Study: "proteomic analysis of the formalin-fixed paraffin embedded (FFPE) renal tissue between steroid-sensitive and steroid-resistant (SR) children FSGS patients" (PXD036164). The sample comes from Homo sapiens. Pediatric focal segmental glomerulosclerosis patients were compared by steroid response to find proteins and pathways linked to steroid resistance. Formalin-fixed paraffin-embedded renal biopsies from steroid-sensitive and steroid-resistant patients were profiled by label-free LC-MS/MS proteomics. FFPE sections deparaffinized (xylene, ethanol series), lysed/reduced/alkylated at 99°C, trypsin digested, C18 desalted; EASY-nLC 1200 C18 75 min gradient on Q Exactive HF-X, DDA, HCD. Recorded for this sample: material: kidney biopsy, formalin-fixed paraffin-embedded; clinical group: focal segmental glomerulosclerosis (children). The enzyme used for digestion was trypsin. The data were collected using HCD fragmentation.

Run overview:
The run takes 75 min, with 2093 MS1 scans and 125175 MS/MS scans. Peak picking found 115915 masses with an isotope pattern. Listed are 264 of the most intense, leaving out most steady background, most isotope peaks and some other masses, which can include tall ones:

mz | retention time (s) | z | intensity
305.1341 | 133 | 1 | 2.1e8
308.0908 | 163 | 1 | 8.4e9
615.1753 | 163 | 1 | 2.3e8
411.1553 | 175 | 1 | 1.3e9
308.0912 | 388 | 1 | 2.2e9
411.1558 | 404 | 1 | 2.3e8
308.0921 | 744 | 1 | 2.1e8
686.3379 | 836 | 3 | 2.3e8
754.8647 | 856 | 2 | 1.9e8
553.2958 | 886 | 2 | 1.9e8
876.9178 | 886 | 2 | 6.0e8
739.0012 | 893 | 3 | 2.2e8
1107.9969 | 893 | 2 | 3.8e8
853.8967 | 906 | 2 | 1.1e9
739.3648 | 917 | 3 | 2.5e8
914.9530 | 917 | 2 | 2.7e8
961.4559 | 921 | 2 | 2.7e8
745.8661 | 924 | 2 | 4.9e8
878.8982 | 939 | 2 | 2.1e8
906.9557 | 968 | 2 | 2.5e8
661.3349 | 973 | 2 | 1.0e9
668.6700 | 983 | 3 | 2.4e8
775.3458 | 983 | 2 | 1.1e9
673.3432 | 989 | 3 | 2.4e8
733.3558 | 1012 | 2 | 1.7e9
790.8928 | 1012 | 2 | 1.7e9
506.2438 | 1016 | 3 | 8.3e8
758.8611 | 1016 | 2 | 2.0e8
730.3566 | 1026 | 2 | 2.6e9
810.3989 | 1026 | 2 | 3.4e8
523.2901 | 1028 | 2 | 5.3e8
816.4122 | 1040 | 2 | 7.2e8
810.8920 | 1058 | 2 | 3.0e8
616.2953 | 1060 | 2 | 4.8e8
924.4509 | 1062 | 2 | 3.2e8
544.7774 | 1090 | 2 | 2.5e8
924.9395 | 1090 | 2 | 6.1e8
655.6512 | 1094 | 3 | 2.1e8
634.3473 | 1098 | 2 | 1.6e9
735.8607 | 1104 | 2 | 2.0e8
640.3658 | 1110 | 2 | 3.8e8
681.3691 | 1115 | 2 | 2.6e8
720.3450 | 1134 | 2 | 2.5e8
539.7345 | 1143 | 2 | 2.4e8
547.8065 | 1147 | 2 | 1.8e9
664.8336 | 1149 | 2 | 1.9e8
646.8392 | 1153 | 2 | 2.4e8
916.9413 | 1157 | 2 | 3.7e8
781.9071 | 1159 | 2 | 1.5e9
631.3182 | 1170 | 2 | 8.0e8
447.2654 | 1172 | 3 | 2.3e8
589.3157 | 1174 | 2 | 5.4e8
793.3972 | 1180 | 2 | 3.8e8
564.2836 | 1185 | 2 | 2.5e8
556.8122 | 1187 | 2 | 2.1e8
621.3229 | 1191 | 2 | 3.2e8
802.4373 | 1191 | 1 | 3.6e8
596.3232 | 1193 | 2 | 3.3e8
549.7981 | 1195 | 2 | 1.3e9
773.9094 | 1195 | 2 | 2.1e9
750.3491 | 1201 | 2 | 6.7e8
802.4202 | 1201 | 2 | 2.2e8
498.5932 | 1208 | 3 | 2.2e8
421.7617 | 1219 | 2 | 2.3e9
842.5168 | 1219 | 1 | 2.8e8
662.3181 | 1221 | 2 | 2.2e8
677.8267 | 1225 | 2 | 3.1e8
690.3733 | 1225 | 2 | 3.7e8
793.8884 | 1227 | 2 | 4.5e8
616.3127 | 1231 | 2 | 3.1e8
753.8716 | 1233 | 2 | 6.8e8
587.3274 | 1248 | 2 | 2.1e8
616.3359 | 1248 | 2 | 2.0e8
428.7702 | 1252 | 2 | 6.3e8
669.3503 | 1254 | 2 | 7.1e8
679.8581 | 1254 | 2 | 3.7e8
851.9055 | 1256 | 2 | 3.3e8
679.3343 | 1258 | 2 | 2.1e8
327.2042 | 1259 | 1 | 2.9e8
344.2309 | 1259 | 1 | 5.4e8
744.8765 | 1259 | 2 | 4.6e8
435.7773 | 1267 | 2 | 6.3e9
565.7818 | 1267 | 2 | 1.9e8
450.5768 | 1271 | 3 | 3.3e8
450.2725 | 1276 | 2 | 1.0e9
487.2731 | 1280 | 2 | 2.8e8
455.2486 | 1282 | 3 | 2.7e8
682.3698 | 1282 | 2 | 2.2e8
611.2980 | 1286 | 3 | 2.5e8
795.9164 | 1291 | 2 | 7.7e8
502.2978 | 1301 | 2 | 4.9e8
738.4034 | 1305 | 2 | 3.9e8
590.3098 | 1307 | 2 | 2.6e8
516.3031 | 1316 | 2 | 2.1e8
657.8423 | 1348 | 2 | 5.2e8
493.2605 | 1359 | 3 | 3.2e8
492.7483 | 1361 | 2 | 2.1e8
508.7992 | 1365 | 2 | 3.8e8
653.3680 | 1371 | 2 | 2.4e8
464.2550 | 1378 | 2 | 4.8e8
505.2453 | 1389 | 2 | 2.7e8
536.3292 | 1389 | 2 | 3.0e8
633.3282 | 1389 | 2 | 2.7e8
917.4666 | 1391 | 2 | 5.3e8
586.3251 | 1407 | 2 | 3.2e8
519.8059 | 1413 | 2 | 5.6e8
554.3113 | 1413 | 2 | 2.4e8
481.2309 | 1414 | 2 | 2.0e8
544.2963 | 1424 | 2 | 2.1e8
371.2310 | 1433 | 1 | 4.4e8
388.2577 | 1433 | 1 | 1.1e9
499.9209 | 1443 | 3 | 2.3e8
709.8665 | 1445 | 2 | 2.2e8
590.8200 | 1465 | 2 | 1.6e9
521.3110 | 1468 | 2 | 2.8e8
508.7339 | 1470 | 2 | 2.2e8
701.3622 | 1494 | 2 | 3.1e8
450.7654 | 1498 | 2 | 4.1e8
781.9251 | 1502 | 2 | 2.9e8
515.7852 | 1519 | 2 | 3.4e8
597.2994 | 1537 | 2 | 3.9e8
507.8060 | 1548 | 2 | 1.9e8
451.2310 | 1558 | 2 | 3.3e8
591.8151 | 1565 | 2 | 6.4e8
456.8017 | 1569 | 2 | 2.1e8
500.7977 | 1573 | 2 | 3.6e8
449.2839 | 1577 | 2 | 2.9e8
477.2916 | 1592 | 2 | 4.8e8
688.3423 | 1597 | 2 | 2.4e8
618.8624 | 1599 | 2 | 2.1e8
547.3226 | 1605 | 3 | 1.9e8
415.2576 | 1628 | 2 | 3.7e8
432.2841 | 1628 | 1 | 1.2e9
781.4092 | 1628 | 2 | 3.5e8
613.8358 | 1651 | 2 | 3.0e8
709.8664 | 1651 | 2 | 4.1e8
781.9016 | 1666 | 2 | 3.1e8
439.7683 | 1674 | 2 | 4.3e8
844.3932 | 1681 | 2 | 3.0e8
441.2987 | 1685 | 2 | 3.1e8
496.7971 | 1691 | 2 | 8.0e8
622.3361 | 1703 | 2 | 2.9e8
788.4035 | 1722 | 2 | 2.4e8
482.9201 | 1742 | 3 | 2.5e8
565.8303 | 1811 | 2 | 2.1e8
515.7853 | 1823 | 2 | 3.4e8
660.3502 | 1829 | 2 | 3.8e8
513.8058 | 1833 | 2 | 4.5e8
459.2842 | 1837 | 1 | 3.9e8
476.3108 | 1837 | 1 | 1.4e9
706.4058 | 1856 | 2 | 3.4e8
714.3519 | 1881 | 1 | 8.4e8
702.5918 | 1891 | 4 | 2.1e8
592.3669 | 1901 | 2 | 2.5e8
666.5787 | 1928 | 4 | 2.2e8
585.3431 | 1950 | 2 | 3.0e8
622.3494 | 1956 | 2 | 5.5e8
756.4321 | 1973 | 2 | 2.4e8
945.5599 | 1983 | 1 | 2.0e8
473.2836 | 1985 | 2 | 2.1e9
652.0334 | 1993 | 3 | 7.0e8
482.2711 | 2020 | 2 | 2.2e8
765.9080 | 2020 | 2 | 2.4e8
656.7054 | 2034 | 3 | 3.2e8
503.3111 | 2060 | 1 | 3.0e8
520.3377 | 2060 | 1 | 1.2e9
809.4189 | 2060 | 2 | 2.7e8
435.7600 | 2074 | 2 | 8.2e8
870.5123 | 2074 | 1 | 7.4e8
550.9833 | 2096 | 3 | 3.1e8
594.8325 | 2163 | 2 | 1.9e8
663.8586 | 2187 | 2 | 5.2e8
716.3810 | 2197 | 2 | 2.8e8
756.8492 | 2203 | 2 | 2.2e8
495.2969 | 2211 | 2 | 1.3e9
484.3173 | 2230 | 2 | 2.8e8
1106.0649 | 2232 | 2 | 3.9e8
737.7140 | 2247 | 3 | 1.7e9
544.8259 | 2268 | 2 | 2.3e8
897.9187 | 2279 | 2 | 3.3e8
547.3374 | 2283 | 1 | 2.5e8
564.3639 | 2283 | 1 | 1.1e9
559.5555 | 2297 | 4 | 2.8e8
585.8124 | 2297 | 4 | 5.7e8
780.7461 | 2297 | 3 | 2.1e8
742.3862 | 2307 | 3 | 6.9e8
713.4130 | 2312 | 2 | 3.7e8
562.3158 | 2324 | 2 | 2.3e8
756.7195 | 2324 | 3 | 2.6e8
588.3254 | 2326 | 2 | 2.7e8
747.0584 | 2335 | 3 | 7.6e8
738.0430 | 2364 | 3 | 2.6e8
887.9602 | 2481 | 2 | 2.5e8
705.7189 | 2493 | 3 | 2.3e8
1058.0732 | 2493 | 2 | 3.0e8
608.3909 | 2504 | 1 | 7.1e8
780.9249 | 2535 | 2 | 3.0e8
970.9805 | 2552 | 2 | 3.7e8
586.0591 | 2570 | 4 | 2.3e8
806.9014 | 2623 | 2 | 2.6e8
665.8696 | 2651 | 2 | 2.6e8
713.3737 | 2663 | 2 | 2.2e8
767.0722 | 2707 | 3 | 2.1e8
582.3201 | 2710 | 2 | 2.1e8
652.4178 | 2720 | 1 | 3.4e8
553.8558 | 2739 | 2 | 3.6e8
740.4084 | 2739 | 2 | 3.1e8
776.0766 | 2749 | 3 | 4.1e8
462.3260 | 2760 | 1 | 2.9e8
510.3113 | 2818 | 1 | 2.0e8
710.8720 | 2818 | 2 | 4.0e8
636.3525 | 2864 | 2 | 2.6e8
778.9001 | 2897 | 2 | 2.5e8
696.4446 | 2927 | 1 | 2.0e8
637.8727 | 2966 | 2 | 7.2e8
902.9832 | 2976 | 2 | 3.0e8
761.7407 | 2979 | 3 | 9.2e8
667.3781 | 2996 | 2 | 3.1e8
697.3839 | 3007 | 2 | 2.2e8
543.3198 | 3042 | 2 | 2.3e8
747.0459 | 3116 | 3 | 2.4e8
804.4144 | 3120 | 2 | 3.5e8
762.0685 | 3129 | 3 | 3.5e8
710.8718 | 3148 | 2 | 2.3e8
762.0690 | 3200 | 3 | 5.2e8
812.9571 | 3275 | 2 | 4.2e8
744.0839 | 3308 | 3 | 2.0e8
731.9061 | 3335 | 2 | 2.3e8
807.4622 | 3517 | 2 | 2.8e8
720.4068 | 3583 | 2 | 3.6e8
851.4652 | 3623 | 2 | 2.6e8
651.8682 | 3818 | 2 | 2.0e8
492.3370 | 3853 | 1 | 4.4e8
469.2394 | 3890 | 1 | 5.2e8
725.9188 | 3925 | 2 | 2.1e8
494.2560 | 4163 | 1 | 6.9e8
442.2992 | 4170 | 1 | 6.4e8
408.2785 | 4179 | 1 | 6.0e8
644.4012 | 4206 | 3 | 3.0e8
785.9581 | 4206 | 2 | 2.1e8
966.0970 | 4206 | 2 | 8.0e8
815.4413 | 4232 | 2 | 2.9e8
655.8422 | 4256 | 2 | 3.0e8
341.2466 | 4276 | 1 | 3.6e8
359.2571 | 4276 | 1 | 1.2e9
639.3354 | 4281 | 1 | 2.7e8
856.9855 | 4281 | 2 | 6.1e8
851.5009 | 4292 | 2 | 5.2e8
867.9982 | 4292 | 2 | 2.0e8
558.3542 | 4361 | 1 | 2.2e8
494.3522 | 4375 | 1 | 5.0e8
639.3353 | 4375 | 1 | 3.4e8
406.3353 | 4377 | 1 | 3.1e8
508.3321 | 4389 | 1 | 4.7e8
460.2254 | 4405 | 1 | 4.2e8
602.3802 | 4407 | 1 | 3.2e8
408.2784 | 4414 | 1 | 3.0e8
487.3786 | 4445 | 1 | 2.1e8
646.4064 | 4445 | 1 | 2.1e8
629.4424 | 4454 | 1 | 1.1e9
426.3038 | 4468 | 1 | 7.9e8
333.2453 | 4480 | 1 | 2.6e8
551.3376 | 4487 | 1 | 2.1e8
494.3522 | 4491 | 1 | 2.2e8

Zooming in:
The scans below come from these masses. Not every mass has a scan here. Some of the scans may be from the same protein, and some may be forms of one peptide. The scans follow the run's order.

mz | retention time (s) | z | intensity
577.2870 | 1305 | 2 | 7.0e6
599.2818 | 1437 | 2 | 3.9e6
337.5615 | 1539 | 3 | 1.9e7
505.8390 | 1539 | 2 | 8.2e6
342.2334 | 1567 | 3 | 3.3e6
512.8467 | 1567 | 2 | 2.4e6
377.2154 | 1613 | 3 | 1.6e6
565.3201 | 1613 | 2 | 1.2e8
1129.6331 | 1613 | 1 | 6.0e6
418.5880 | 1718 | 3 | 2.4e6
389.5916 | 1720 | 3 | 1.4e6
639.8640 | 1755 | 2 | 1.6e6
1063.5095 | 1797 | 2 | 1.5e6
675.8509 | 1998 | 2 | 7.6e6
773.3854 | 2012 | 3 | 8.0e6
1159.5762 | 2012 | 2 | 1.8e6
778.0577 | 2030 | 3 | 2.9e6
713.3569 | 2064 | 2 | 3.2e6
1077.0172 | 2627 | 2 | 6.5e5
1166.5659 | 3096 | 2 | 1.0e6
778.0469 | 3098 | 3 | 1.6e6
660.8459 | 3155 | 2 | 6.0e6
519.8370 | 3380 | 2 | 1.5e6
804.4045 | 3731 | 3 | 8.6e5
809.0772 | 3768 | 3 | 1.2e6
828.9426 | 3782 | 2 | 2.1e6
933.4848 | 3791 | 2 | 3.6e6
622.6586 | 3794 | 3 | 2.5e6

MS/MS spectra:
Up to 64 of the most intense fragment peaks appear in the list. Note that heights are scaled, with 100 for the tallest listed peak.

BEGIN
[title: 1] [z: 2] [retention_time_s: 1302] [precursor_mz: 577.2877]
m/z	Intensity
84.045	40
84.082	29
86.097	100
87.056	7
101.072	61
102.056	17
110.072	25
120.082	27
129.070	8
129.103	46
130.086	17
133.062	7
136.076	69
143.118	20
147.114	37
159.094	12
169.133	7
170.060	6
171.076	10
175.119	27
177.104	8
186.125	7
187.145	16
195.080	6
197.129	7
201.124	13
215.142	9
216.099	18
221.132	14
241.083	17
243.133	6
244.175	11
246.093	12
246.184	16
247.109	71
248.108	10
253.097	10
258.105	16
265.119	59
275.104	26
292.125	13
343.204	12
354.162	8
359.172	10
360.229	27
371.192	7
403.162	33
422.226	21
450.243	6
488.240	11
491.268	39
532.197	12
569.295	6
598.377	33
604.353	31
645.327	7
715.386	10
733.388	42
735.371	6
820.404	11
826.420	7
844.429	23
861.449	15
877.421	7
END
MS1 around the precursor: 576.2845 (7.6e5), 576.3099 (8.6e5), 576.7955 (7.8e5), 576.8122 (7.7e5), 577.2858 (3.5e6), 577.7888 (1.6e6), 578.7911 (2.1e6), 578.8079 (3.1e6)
Proposed peptide: EYQELMNVK (almost certain)
Source protein: Keratin, type II cytoskeletal 8 (KRT8, P05787) (or a close relative)
Peak assignments: 84.045: immonium E-H2O; 84.082: immonium K-NH3; 86.097: immonium L/I; 87.056: immonium N; 101.072: immonium Q; 102.056: a1; 129.103: y1-H2O; 130.086: y1-NH3; 136.076: immonium Y; 147.114: y1; 215.142: internal EL-CO; 243.133: internal EL; 246.093: internal MN; 246.184: y2; 265.119: a2; 275.104: b2-H2O; 343.204: y3-NH3; 360.229: y3; 371.192: internal QEL; 403.162: b3-H2O; 422.226: y7-H2O++; 491.268: y4; 532.197: b4-H2O; 604.353: y5; 715.386: y6-H2O; 733.388: y6; 844.429: y7-NH3; 861.449: y7

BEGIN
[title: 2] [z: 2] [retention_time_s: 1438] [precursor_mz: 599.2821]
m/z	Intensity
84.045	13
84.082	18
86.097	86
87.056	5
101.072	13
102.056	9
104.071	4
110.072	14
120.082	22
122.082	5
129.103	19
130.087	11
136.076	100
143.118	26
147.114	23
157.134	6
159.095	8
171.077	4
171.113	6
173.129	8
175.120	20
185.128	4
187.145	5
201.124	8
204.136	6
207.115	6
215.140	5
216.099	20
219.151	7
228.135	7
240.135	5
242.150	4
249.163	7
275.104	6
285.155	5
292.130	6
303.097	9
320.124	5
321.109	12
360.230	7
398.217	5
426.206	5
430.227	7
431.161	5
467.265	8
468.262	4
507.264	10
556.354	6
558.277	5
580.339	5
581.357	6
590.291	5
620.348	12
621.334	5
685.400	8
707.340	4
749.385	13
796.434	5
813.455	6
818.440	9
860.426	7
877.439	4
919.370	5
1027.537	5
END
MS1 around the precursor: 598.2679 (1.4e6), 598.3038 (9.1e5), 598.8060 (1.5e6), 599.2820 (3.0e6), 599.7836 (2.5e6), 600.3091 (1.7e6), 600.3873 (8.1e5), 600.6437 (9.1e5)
Proposed peptide: (fo)-EYQELM(ox)NVK (more likely than not)
Source protein: Keratin, type II cytoskeletal 8 (KRT8, P05787) (or a close relative), if the peptide is right
Peak assignments: 84.045: immonium E-H2O; 84.082: immonium K-NH3; 86.097: immonium L/I; 87.056: immonium N; 101.072: immonium Q; 102.056: immonium E; 129.103: y1-H2O; 130.087: y1-NH3; 136.076: immonium Y; 147.114: y1; 292.130: internal YQ; 303.097: b2-H2O; 321.109: b2; 360.230: y3; 430.227: y7-H2O++; 431.161: b3-H2O; 507.264: y4; 620.348: y5; 749.385: y6; 813.455: y7-CH4SO; 860.426: y7-NH3; 877.439: y7

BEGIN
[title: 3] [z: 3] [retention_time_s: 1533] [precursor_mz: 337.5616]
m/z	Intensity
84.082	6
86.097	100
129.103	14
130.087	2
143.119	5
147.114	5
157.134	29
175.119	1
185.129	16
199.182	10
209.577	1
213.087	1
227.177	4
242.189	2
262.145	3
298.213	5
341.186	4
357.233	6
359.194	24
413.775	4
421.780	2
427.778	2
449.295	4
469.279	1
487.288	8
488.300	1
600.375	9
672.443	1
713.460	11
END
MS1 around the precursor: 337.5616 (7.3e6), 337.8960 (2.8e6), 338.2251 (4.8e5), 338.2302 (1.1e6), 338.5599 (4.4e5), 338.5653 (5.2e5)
Proposed peptide: IALLLKPDK (almost certain)
Source protein: Retinol-binding protein 5 (RBP5, P82980)
Peak assignments: 84.082: immonium K-NH3; 86.097: immonium L/I; 129.103: y1-H2O; 130.087: y1-NH3; 147.114: y1; 157.134: a2; 185.129: b2; 199.182: internal LL-CO; 213.087: internal PD; 227.177: internal LL; 242.189: internal LK; 262.145: y2; 298.213: b3; 341.186: y3-H2O; 357.233: y6++; 359.194: y3; 413.775: y7++; 449.295: y8++; 469.279: y4-H2O; 487.288: y4; 600.375: y5; 713.460: y6

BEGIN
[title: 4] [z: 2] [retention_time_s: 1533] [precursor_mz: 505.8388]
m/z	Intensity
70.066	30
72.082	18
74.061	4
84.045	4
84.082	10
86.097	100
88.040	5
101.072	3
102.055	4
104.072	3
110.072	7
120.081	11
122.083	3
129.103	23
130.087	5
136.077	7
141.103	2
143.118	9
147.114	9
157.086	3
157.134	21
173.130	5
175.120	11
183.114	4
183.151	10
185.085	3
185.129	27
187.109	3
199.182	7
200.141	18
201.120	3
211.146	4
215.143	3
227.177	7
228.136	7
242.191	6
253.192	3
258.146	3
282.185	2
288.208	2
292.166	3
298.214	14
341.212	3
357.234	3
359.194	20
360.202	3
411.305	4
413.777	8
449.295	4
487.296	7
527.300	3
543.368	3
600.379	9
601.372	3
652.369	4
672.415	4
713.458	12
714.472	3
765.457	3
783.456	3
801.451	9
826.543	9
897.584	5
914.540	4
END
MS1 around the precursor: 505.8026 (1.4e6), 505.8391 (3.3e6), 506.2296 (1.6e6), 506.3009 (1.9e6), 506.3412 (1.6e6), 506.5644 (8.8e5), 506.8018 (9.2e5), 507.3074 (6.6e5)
The same neutral mass as scan 3, in a different charge state and at about the same time. Shared peaks include scan 3's y1, y3, y4, y5, y6, y6++, y7++ and y8++.
Proposed peptide: IALLLKPDK (almost certain)
Source protein: Retinol-binding protein 5 (RBP5, P82980)
Peak assignments: 70.066: immonium P; 84.082: immonium K-NH3; 86.097: immonium L/I; 88.040: immonium D; 129.103: y1-H2O; 130.087: y1-NH3; 147.114: y1; 157.134: a2; 185.129: b2; 199.182: internal LL-CO; 227.177: internal LL; 298.214: b3; 357.234: y6++; 359.194: y3; 413.777: y7++; 449.295: y8++; 487.296: y4; 600.379: y5; 713.458: y6; 826.543: y7; 897.584: y8

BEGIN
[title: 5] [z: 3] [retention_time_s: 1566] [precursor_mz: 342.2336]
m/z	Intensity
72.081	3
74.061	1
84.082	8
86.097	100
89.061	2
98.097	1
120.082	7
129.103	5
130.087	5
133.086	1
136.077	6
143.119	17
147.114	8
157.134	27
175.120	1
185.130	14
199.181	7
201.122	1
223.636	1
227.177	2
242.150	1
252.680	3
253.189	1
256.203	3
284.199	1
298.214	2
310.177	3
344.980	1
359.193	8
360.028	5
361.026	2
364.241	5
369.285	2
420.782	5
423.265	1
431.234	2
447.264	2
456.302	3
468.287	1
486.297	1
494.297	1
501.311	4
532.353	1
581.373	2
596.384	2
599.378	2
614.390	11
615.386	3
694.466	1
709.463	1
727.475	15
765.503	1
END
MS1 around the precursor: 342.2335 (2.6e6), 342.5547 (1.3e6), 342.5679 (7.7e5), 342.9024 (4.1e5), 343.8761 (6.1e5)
Against scan 4, this peptide measures about 14.02 Da heavier. Recurring here: that scan's b2, b3, y1 and y3. Shifted by that mass, divided by the ion's charge: scan 4's y4 to 501.311, y5 to 614.390, y6 to 727.475, y6++ to 364.241, y7++ to 420.782.
Proposed peptide: IALLLK(me)PDK (highly likely)
Source protein: Retinol-binding protein 5 (RBP5, P82980)
Peak assignments: 74.061: y1++; 84.082: immonium K-NH3; 86.097: immonium L/I; 129.103: y1-H2O; 130.087: y1-NH3; 147.114: y1; 157.134: a2; 185.130: b2; 199.181: internal LL-CO; 227.177: internal LL; 242.150: y4-H2O++; 256.203: internal LK(me); 298.214: b3; 359.193: y3; 364.241: y6++; 369.285: internal LLK(me); 420.782: y7++; 456.302: y8++; 468.287: internal LK(me)PD; 501.311: y4; 596.384: y5-H2O; 614.390: y5; 709.463: y6-H2O; 727.475: y6

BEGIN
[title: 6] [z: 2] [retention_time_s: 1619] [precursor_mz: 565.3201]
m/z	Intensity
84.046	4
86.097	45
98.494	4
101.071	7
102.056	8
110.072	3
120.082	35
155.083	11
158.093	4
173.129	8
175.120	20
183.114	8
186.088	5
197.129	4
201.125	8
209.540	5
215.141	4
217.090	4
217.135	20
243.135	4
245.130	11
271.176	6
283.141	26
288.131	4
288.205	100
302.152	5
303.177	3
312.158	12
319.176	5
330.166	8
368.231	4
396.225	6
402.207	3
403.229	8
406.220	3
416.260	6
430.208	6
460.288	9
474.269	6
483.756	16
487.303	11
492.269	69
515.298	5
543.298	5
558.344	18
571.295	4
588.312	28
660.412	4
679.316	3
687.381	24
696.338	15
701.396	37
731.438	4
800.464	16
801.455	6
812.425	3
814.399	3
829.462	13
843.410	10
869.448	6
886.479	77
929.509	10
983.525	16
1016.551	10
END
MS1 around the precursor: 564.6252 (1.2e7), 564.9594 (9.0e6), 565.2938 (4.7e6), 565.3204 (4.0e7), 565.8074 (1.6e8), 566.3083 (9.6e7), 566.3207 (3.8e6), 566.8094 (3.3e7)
Proposed peptide: LSELEAALQR (almost certain)
Source protein: Keratin, type II cytoskeletal 8 (KRT8, P05787) (or a close relative)
Peak assignments: 84.046: immonium E-H2O; 86.097: immonium L/I; 101.071: immonium Q; 102.056: immonium E; 158.093: y1-NH3; 173.129: a2; 175.120: y1; 183.114: b2-H2O; 201.125: b2; 303.177: y2; 312.158: b3-H2O; 330.166: b3; 416.260: y3; 487.303: y4; 558.344: y5; 687.381: y6; 800.464: y7; 929.509: y8; 1016.551: y9
Likely interfering peptide: FPGQLNADLR, 2+, precursor 565.81. Ions: 245.130: b2; 288.205: y2; 302.152: b3; 403.229: y3; 430.208: b4; 474.269: y4; 543.298: b5; 588.312: y5; 701.396: y6; 886.479: y8; 983.525: y9

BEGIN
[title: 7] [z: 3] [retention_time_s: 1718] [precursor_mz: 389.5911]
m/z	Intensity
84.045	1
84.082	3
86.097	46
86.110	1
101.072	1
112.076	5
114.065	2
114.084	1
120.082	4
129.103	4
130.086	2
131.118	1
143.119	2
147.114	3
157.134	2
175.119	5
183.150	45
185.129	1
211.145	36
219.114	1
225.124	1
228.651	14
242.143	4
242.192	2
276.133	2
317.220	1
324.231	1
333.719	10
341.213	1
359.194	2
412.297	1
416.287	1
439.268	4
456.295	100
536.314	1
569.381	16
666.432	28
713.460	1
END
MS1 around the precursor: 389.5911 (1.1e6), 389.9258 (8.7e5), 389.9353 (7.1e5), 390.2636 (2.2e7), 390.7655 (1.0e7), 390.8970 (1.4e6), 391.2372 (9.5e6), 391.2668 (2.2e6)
Proposed peptide: none found

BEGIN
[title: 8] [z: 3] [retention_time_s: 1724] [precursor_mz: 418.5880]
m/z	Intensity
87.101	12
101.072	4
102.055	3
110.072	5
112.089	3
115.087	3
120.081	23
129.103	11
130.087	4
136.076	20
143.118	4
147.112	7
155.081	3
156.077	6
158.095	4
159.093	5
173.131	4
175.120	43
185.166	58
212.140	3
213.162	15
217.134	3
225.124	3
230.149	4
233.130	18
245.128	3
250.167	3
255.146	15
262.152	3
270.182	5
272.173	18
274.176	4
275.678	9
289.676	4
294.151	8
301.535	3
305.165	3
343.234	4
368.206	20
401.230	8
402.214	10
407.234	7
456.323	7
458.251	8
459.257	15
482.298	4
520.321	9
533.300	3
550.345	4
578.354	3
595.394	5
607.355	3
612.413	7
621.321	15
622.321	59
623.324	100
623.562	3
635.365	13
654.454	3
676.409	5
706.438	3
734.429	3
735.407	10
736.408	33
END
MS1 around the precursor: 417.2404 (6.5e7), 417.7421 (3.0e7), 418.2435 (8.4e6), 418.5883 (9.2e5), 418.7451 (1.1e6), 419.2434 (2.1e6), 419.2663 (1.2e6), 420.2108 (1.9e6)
Proposed peptide: GRPGPIGVLLM(ox)K (highly likely)
Source protein: Tight junction protein 2 (TJP2, Q9UDY2)
Peak assignments: 112.089: immonium R-NH3; 129.103: y1-H2O; 130.087: y1-NH3; 147.112: y1; 230.149: y2-CH4SO; 233.130: b5++; 289.676: b6++; 294.151: y2; 343.234: y3-CH4SO; 368.206: b4; 407.234: y3; 456.323: y4-CH4SO; 520.321: y4; 612.413: y6-CH4SO; 635.365: b7; 676.409: y6; 706.438: a8; 734.429: b8

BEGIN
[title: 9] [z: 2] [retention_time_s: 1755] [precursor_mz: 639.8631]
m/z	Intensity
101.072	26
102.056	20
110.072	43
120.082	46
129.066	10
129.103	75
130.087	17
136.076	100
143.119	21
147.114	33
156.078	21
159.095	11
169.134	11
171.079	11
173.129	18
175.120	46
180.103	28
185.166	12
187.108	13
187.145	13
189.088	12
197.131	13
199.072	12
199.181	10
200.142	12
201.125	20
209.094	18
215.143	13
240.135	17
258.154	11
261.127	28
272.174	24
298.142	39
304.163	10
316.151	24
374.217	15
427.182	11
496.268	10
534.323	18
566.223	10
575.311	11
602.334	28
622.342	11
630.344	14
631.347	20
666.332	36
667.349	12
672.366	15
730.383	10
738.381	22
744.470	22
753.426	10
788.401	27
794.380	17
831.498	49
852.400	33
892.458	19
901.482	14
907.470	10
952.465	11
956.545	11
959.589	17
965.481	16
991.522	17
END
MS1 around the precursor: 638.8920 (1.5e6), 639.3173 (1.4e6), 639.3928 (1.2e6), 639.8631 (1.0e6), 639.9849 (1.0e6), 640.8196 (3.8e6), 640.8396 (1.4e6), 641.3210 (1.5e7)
Proposed peptide: (fo)-YQKSTELLIR (about even)
Source protein: Histone H3.3 (H3-3A, P84243) (or a close relative), if the peptide is right
Peak assignments: 101.072: immonium Q; 102.056: immonium E; 136.076: immonium Y; 175.120: y1; 496.268: b8++; 631.347: parent-NH3++; 744.470: y6; 831.498: y7; 959.589: y8; 991.522: b8

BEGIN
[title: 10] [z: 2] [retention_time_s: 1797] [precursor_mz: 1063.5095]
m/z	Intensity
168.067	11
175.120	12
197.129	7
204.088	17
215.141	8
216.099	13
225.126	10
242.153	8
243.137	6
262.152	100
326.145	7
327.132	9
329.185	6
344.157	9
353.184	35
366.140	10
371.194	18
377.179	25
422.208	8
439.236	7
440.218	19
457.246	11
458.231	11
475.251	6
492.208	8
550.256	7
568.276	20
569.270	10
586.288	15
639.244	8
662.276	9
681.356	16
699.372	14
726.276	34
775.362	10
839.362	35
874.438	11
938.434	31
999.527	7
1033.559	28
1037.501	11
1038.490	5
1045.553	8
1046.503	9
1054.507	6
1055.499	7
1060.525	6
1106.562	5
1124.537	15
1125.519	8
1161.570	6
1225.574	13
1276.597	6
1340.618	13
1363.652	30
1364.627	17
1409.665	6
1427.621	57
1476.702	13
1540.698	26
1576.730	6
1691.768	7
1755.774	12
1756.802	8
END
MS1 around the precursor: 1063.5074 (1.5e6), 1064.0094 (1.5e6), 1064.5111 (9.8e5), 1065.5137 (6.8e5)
Proposed peptide: ELQSQISDTSVVLSM(ox)DN(deam)SR (almost certain)
Source protein: Keratin, type II cytoskeletal 8 (KRT8, P05787) (or a close relative)
Peak assignments: 175.120: y1; 215.141: a2; 216.099: internal QS; 225.126: b2-H2O; 242.153: internal LQ; 243.137: b2; 262.152: y2; 329.185: internal LQS; 344.157: internal QSQ; 353.184: b3-H2O; 371.194: b3; 377.179: y3; 440.218: b4-H2O; 457.246: internal LQSQ; 458.231: b4; 492.208: y4; 568.276: b5-H2O; 569.270: b5-NH3; 586.288: b5; 639.244: y5; 662.276: y6-CH4SO; 681.356: b6-H2O; 699.372: b6; 726.276: y6; 775.362: y7-CH4SO; 839.362: y7; 874.438: y8-CH4SO; 938.434: y8; 1037.501: y9; 1054.507: parent-H2O++; 1124.537: y10; 1225.574: y11; 1340.618: y12; 1427.621: y13; 1540.698: y14

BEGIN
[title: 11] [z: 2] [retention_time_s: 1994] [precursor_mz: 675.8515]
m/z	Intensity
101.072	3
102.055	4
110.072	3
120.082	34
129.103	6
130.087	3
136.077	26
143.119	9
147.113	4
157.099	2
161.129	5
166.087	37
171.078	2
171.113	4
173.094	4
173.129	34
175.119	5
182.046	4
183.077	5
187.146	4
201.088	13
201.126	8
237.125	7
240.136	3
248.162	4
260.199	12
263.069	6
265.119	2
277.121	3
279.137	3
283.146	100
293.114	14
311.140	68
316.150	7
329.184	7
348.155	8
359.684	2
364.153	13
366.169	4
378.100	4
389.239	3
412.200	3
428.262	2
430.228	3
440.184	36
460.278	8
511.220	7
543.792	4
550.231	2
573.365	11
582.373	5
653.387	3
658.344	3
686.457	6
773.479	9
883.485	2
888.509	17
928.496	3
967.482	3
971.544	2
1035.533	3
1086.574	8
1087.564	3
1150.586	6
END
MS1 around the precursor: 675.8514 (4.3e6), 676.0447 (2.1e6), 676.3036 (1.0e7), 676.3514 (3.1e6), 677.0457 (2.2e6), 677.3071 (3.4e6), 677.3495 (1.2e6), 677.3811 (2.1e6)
Proposed peptide: SLDM(ox)DSIIAEVK(me) (about even) / SLDM(ox)DSIIAE(me)VK (less likely)
Source protein: Keratin, type II cytoskeletal 8 (KRT8, P05787) (or a close relative), if the peptide is right
Peak assignments, assuming the first: 102.055: immonium E; 143.119: y1-H2O; 161.129: y1; 173.129: a2; 201.126: b2; 260.199: y2; 316.150: b3; 378.100: internal DM(ox)D; 389.239: y3; 460.278: y4; 573.365: y5; 686.457: y6; 773.479: y7; 888.509: y8; 971.544: y9-CH4SO; 1035.533: y9; 1086.574: y10-CH4SO; 1150.586: y10

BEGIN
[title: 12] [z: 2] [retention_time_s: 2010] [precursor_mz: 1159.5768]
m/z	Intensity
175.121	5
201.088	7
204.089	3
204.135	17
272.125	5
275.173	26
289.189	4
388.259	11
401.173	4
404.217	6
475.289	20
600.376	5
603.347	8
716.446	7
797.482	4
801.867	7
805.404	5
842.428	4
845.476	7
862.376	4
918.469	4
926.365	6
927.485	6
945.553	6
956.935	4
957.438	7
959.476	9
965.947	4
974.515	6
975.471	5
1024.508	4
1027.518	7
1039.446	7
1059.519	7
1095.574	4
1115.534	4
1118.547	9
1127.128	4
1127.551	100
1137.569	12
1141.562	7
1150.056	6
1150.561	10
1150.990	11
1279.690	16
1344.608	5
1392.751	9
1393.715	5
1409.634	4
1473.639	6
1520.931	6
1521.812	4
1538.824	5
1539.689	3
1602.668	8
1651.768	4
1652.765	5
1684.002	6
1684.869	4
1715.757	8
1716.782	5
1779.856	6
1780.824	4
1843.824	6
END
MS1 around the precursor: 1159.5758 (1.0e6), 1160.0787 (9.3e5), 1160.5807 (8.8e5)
Proposed peptide: AEAESM(ox)YQIK(me)YEELQSLAGK (highly likely)
Source protein: Keratin, type II cytoskeletal 8 (KRT8, P05787) (or a close relative)
Peak assignments: 201.088: b2; 204.135: y2; 272.125: b3; 275.173: y3; 388.259: y4; 401.173: b4; 475.289: y5; 603.347: y6; 801.867: b13++; 845.476: y8; 926.365: b8; 927.485: y16-CH4SO++; 956.935: b16-H2O++; 957.438: b16-NH3++; 959.476: y16++; 965.947: b16++; 974.515: y9; 1039.446: b9; 1059.519: y18++; 1115.534: y19-NH3++; 1137.569: y10; 1150.561: parent-H2O++; 1279.690: y11; 1344.608: b11; 1392.751: y12; 1473.639: b12; 1602.668: b13; 1715.757: b14; 1779.856: b15-CH4SO; 1843.824: b15

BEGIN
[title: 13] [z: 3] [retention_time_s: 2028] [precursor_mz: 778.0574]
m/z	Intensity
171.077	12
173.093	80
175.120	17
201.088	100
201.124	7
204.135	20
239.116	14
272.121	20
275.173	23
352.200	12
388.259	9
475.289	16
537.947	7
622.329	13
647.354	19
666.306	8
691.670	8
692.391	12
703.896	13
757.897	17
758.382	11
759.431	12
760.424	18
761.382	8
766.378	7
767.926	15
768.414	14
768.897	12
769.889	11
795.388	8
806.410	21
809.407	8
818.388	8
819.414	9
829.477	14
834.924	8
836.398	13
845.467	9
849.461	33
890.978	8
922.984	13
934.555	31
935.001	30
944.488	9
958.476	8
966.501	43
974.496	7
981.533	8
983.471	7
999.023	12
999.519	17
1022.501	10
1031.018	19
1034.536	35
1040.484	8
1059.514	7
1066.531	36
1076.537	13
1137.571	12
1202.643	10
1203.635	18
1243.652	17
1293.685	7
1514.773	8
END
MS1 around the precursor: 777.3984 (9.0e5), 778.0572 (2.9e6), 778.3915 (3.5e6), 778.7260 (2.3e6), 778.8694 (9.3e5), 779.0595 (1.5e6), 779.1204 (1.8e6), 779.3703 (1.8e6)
Relative to scan 12, this peptide measures about 14.01 Da heavier. The peaks in common include that scan's b3, y2, y3, y4, y5, y8, y9 and y10. Moved by the same mass, divided by the ion's charge: scan 12's y11 to 1293.685, y16++ to 966.501, y18++ to 1066.531.
Proposed peptide: AEAESM(ox)YQIK(me2)YEELQSLAGK (highly likely)
Source protein: Keratin, type II cytoskeletal 8 (KRT8, P05787) (or a close relative)
Peak assignments: 173.093: a2; 201.088: b2; 201.124: internal SL; 204.135: y2; 272.121: b3; 275.173: y3; 388.259: y4; 475.289: y5; 647.354: y11++; 703.896: y12++; 767.926: y13++; 845.467: y8; 849.461: y14++; 890.978: y15-CH4SO++; 922.984: y15++; 966.501: y16++; 974.496: y9; 1022.501: y17-NH3++; 1031.018: y17++; 1034.536: y18-CH4SO++; 1066.531: y18++; 1137.571: y10; 1293.685: y11

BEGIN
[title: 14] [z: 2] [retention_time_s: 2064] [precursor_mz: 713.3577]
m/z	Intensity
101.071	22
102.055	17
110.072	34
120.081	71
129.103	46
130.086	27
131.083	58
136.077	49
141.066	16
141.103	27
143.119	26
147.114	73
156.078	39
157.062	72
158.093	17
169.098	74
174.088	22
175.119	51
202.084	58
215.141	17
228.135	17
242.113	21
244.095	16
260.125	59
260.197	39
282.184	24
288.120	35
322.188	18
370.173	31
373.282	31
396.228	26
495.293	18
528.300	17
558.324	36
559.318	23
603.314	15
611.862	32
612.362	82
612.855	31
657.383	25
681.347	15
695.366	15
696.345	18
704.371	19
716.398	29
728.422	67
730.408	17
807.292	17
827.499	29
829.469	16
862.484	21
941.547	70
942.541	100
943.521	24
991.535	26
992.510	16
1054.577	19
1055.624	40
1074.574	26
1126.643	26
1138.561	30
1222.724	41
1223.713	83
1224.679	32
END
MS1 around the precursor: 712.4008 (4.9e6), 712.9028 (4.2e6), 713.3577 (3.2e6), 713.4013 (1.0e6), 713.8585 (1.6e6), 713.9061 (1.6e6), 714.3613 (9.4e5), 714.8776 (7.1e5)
Proposed peptide: (cam)-TEM(ox)ENEFVLIK (about even) / TE(cam)M(ox)ENEFVLIK (less likely)
Source protein: Keratin, type II cytoskeletal 8 (KRT8, P05787) (or a close relative), if the peptide is right
Peak assignments, assuming the first: 102.055: immonium E; 120.081: immonium F; 129.103: y1-H2O; 130.086: y1-NH3; 131.083: a1; 147.114: y1; 260.125: a2; 260.197: y2; 288.120: b2; 373.282: y3; 807.292: b6; 991.535: y8; 1138.561: y9

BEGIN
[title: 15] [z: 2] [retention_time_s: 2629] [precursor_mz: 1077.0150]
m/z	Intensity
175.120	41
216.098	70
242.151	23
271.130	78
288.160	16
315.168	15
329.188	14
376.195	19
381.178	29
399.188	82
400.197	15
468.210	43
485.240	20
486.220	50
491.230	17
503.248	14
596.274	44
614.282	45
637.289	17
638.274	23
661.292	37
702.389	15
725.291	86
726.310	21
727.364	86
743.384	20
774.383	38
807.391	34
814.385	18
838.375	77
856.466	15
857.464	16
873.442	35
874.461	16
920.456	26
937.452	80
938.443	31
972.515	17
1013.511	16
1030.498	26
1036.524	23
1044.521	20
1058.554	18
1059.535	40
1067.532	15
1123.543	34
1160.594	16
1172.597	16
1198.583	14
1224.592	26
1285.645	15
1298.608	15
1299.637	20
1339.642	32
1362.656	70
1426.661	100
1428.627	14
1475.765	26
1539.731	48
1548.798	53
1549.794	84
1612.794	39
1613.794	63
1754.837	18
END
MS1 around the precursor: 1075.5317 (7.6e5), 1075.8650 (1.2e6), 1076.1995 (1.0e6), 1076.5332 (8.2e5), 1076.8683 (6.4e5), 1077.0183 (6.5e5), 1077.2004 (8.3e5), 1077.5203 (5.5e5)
Proposed peptide: (fo)-ELQSQISDTSVVLSM(ox)DNSR (highly likely)
Source protein: Keratin, type II cytoskeletal 8 (KRT8, P05787) (or a close relative)
Peak assignments: 175.120: y1; 216.098: internal QS; 242.151: internal LQ; 271.130: b2; 376.195: y3; 381.178: b3-H2O; 399.188: b3; 468.210: b4-H2O; 486.220: b4; 491.230: y4; 596.274: b5-H2O; 614.282: b5; 661.292: y6-CH4SO; 725.291: y6; 727.364: b6; 814.385: b7; 838.375: y7; 873.442: y8-CH4SO; 937.452: y8; 972.515: y9-CH4SO; 1036.524: y9; 1123.543: y10; 1160.594: y11-CH4SO; 1224.592: y11; 1298.608: b12-NH3; 1339.642: y12; 1362.656: y13-CH4SO; 1426.661: y13; 1539.731: y14; 1754.837: y16

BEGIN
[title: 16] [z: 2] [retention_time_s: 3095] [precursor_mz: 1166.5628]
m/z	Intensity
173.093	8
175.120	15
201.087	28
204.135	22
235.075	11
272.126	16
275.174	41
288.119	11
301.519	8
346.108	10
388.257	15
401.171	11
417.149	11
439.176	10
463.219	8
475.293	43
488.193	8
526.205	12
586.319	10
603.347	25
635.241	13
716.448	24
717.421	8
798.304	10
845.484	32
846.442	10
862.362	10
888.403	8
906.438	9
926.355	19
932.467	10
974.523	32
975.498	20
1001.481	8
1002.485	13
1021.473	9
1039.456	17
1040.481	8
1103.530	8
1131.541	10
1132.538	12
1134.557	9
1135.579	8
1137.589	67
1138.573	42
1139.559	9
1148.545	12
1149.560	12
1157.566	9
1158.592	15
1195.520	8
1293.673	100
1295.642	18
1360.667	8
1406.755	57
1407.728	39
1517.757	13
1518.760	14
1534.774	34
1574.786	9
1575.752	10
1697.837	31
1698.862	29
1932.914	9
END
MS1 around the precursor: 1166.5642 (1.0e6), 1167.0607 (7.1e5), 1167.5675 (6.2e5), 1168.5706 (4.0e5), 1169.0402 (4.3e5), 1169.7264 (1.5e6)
Same neutral mass as scan 13, in a different charge state, but 18 min later. A modification may sit on another residue here, which would move the fragments between the two sites. Shared peaks include scan 13's b3, y2, y3, y4, y5, y8, y10 and y11.
Proposed peptide: AEAESM(ox)YQIK(fo)YEELQSLAGK (highly likely)
Source protein: Keratin, type II cytoskeletal 8 (KRT8, P05787) (or a close relative)
Peak assignments: 173.093: a2; 201.087: b2; 204.135: y2; 235.075: internal SM(ox); 272.126: b3; 275.174: y3; 288.119: internal AES; 388.257: y4; 401.171: b4; 475.293: y5; 488.193: b5; 586.319: y6-NH3; 603.347: y6; 635.241: b6; 716.448: y7; 798.304: b7; 845.484: y8; 862.362: b8-CH4SO; 926.355: b8; 974.523: y9; 1039.456: b9; 1131.541: b10-CH4SO; 1132.538: b10-CH4SO isotope; 1134.557: parent-CH4SO++; 1137.589: y10; 1157.566: parent-H2O++; 1195.520: b10; 1293.673: y11; 1406.755: y12; 1517.757: y13-NH3; 1518.760: y13-NH3 isotope

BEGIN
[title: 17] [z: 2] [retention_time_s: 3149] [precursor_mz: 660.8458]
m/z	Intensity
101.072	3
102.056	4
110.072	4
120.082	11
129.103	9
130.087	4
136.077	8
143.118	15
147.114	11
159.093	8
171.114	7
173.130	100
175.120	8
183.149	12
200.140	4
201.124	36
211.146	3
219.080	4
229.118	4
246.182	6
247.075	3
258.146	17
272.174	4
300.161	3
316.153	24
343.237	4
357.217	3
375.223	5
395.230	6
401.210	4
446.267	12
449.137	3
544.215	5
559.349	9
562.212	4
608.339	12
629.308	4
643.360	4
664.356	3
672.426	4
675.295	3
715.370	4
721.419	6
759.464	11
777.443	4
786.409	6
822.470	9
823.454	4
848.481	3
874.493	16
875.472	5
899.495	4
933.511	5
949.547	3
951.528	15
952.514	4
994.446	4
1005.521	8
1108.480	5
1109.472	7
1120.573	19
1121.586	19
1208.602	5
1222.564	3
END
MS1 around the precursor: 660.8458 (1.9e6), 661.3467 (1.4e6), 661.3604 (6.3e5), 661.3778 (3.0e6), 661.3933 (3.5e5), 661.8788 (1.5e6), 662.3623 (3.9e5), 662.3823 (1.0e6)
Proposed peptide: SLDMDSIIAEVK (almost certain)
Source protein: Keratin, type II cytoskeletal 8 (KRT8, P05787) (or a close relative)
Peak assignments: 102.056: immonium E; 129.103: y1-H2O; 130.087: y1-NH3; 147.114: y1; 173.130: a2; 201.124: b2; 219.080: internal DM-CO; 229.118: internal LD; 246.182: y2; 247.075: internal DM; 316.153: b3; 357.217: y3-H2O; 375.223: y3; 446.267: y4; 449.137: internal DMDS; 544.215: b5-H2O; 559.349: y5; 562.212: b5; 672.426: y6; 759.464: y7; 874.493: y8; 1005.521: y9; 1120.573: y10

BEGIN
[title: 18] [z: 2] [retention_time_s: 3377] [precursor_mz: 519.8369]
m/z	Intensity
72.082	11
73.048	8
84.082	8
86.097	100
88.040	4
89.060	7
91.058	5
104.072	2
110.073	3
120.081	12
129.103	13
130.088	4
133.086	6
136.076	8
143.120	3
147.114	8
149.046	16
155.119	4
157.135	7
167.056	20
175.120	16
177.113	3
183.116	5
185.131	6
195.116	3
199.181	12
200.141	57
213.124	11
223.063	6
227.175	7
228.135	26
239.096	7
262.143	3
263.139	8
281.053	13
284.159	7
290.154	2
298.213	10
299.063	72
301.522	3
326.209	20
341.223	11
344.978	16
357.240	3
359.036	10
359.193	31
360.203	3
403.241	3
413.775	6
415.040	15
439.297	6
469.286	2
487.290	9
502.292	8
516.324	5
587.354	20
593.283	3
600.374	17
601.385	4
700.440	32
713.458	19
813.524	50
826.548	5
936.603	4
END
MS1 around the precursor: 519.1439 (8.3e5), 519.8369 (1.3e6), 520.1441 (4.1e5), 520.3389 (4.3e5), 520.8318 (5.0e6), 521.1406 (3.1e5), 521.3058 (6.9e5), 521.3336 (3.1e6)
Against scan 4, this peptide measures about 28.00 Da heavier. Recurring here: scan 4's y1, y3, y4, y5, y6, y7 and y7++. Shifted by that mass: scan 4's b2 to 213.124, b3 to 326.209.
Proposed peptide: (fo)-IALLLKPDK (highly likely)
Source protein: Retinol-binding protein 5 (RBP5, P82980)
Peak assignments: 84.082: immonium K-NH3; 86.097: immonium L/I; 88.040: immonium D; 129.103: y1-H2O; 130.088: y1-NH3; 147.114: y1; 185.131: a2; 195.116: b2-H2O; 213.124: b2; 262.143: y2; 298.213: a3; 326.209: b3; 359.193: y3; 413.775: y7++; 439.297: b4; 469.286: y4-H2O; 487.290: y4; 600.374: y5; 713.458: y6; 826.548: y7

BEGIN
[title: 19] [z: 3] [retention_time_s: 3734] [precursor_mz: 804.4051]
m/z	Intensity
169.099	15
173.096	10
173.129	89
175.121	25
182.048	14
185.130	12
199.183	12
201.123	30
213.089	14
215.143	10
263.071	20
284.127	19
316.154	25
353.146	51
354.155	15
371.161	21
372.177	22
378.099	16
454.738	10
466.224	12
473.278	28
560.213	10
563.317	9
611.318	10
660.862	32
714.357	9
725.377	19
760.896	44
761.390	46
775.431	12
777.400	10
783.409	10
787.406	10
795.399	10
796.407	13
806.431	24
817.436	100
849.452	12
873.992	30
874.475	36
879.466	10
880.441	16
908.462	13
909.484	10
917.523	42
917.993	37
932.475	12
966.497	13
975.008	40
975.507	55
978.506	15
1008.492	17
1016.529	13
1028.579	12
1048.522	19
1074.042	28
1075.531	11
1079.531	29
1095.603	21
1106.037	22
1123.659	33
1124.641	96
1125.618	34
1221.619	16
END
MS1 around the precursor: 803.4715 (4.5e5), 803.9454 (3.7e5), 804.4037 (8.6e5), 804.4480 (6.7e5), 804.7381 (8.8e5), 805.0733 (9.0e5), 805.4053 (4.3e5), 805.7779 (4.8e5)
Proposed peptide: SLDM(ox)DSIIAEVK(me)AQYEDIANR (highly likely)
Source protein: Keratin, type II cytoskeletal 8 (KRT8, P05787) (or a close relative)
Peak assignments: 173.129: a2; 175.121: y1; 201.123: b2; 316.154: b3; 378.099: internal DM(ox)D; 473.278: y4; 560.213: b5-H2O; 611.318: y10++; 660.862: y11++; 725.377: y12++; 760.896: y13++; 761.390: y13++ isotope; 817.436: y14++; 873.992: y15++; 966.497: y17-NH3++; 975.008: y17++; 975.507: y17++ isotope; 1008.492: y8; 1016.529: y18-CH4SO++; 1048.522: y18++; 1074.042: y19-CH4SO++; 1079.531: y9; 1106.037: y19++; 1221.619: y10

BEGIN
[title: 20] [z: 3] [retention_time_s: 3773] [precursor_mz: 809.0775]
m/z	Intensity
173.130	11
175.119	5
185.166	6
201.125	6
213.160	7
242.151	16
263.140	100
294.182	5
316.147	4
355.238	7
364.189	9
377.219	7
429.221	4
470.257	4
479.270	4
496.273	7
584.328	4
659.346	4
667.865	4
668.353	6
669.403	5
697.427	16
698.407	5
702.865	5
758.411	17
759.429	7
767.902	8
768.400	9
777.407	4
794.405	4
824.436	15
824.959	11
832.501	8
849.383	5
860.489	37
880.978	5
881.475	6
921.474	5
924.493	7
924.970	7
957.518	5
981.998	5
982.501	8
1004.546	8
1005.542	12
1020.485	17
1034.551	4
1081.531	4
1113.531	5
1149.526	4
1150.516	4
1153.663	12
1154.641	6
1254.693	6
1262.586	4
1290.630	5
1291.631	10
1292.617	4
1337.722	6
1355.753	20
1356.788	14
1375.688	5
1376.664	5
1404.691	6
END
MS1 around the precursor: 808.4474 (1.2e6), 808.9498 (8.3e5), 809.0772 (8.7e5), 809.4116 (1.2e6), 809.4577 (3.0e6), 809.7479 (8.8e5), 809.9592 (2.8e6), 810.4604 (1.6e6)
Proposed peptide: no peptide assigned

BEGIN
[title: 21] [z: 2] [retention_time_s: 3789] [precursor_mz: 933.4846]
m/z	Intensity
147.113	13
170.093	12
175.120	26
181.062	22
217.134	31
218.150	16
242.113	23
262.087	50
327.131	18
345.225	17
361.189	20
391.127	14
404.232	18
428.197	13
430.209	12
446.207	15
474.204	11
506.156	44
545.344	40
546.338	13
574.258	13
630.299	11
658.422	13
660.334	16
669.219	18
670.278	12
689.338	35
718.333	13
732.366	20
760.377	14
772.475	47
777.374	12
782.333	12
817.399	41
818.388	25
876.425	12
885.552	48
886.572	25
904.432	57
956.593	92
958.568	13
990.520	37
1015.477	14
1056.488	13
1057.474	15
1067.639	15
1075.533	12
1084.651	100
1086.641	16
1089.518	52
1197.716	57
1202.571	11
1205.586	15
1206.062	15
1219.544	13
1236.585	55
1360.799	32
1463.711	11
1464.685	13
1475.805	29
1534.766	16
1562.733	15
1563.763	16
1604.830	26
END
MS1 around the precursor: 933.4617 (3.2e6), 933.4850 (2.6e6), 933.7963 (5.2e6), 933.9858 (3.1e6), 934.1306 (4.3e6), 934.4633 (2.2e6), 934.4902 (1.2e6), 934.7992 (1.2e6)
Proposed peptide: NM(ox)EDYLQALNISLAVR (almost certain)
Source protein: Retinol-binding protein 5 (RBP5, P82980)
Peak assignments: 175.120: y1; 262.087: b2; 327.131: b3-CH4SO; 345.225: y3; 391.127: b3; 506.156: b4; 545.344: y5; 658.422: y6; 669.219: b5; 772.475: y7; 885.552: y8; 956.593: y9; 1067.639: y10-NH3; 1084.651: y10; 1197.716: y11; 1360.799: y12; 1475.805: y13
Likely interfering peptide: SGPFGQIFRPDNFVFGQSGAGNNWAK, 3+, precursor 933.46. Ions: 147.113: y1; 218.150: y2; 242.113: b3; 404.232: y3; 446.207: b5; 689.338: y6; 760.377: y7; 817.399: y8; 904.432: y9; 990.520: b9; 1236.585: y12; 1463.711: b13

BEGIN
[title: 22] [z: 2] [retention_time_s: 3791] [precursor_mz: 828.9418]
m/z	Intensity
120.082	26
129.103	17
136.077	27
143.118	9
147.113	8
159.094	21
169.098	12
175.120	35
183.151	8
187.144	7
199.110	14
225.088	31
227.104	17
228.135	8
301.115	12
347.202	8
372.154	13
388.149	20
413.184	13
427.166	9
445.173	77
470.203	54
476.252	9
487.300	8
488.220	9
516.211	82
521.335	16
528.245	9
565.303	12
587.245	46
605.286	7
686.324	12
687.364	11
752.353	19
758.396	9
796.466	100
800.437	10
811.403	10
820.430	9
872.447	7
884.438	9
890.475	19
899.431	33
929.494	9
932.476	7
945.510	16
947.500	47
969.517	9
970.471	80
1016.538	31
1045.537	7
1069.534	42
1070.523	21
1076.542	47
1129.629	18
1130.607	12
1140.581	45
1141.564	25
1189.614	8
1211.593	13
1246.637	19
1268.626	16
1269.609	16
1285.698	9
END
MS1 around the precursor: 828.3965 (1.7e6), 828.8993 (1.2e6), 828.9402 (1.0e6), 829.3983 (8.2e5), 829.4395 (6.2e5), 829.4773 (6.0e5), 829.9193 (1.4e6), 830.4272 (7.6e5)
Compared with scan 6, the neutral mass is about 527.24 Da heavier. The peaks in common include scan 6's y1, y4, y8 and y9.
Proposed peptide: DANAK(fo)LSELEAALQR (highly likely)
Source protein: Keratin, type II cytoskeletal 8 (KRT8, P05787) (or a close relative)
Peak assignments: 175.120: y1; 301.115: b3; 372.154: b4; 487.300: y4; 528.245: b5; 565.303: y10++; 820.430: parent-NH3++; 929.494: y8; 970.471: b9; 1016.538: y9; 1129.629: y10; 1285.698: y11

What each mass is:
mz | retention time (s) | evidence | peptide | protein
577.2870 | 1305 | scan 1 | EYQELMNVK | KRT8 (or a close relative)
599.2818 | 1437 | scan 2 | (fo)-EYQELM(ox)NVK (uncertain) | KRT8 (or a close relative), if the peptide is right
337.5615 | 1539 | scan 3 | IALLLKPDK | RBP5
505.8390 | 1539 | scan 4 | IALLLKPDK | RBP5
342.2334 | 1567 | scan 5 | IALLLK(me)PDK | RBP5
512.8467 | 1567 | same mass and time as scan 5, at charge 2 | IALLLK(me)PDK | RBP5
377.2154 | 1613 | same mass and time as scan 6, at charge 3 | LSELEAALQR | KRT8 (or a close relative)
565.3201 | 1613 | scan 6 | LSELEAALQR | KRT8 (or a close relative)
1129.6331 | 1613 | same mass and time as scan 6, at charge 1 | LSELEAALQR | KRT8 (or a close relative)
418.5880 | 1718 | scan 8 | GRPGPIGVLLM(ox)K | TJP2
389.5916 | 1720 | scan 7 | unknown | -
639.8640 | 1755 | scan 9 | (fo)-YQKSTELLIR (uncertain) | H3-3A (or a close relative), if the peptide is right
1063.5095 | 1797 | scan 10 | ELQSQISDTSVVLSM(ox)DN(deam)SR | KRT8 (or a close relative)
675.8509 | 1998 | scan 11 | SLDM(ox)DSIIAEVK(me) (only a guess) | KRT8 (or a close relative), if the peptide is right
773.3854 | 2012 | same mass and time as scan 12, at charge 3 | AEAESM(ox)YQIK(me)YEELQSLAGK | KRT8 (or a close relative)
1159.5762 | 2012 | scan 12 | AEAESM(ox)YQIK(me)YEELQSLAGK | KRT8 (or a close relative)
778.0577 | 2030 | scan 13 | AEAESM(ox)YQIK(me2)YEELQSLAGK | KRT8 (or a close relative)
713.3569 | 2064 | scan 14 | (cam)-TEM(ox)ENEFVLIK (uncertain) | KRT8 (or a close relative), if the peptide is right
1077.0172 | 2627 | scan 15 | (fo)-ELQSQISDTSVVLSM(ox)DNSR | KRT8 (or a close relative)
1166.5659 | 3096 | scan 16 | AEAESM(ox)YQIK(fo)YEELQSLAGK | KRT8 (or a close relative)
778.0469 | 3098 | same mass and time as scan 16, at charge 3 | AEAESM(ox)YQIK(fo)YEELQSLAGK | KRT8 (or a close relative)
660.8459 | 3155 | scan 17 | SLDMDSIIAEVK | KRT8 (or a close relative)
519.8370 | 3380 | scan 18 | (fo)-IALLLKPDK | RBP5
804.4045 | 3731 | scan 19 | SLDM(ox)DSIIAEVK(me)AQYEDIANR | KRT8 (or a close relative)
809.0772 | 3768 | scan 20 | unknown | -
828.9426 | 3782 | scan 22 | DANAK(fo)LSELEAALQR | KRT8 (or a close relative)
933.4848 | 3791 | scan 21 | NM(ox)EDYLQALNISLAVR | RBP5
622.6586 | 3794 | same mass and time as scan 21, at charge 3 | NM(ox)EDYLQALNISLAVR | RBP5

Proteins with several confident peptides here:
- Scans 1, 6, 10, 12, 13, 15, 16, 17, 19 and 22: 7 peptides of Keratin, type II cytoskeletal 8 (KRT8, P05787). These scans cover residues 234-273, 276-295, 348-362 and 373-381 of its 483 residues. 2 of the peptides could also come from a close relative. Scans 2, 11 and 14 may belong here too.
- Scans 3, 4, 5, 18 and 21: 2 peptides of Retinol-binding protein 5 (RBP5, P82980). These scans cover residues 16-31 and 33-41 of its 135 residues.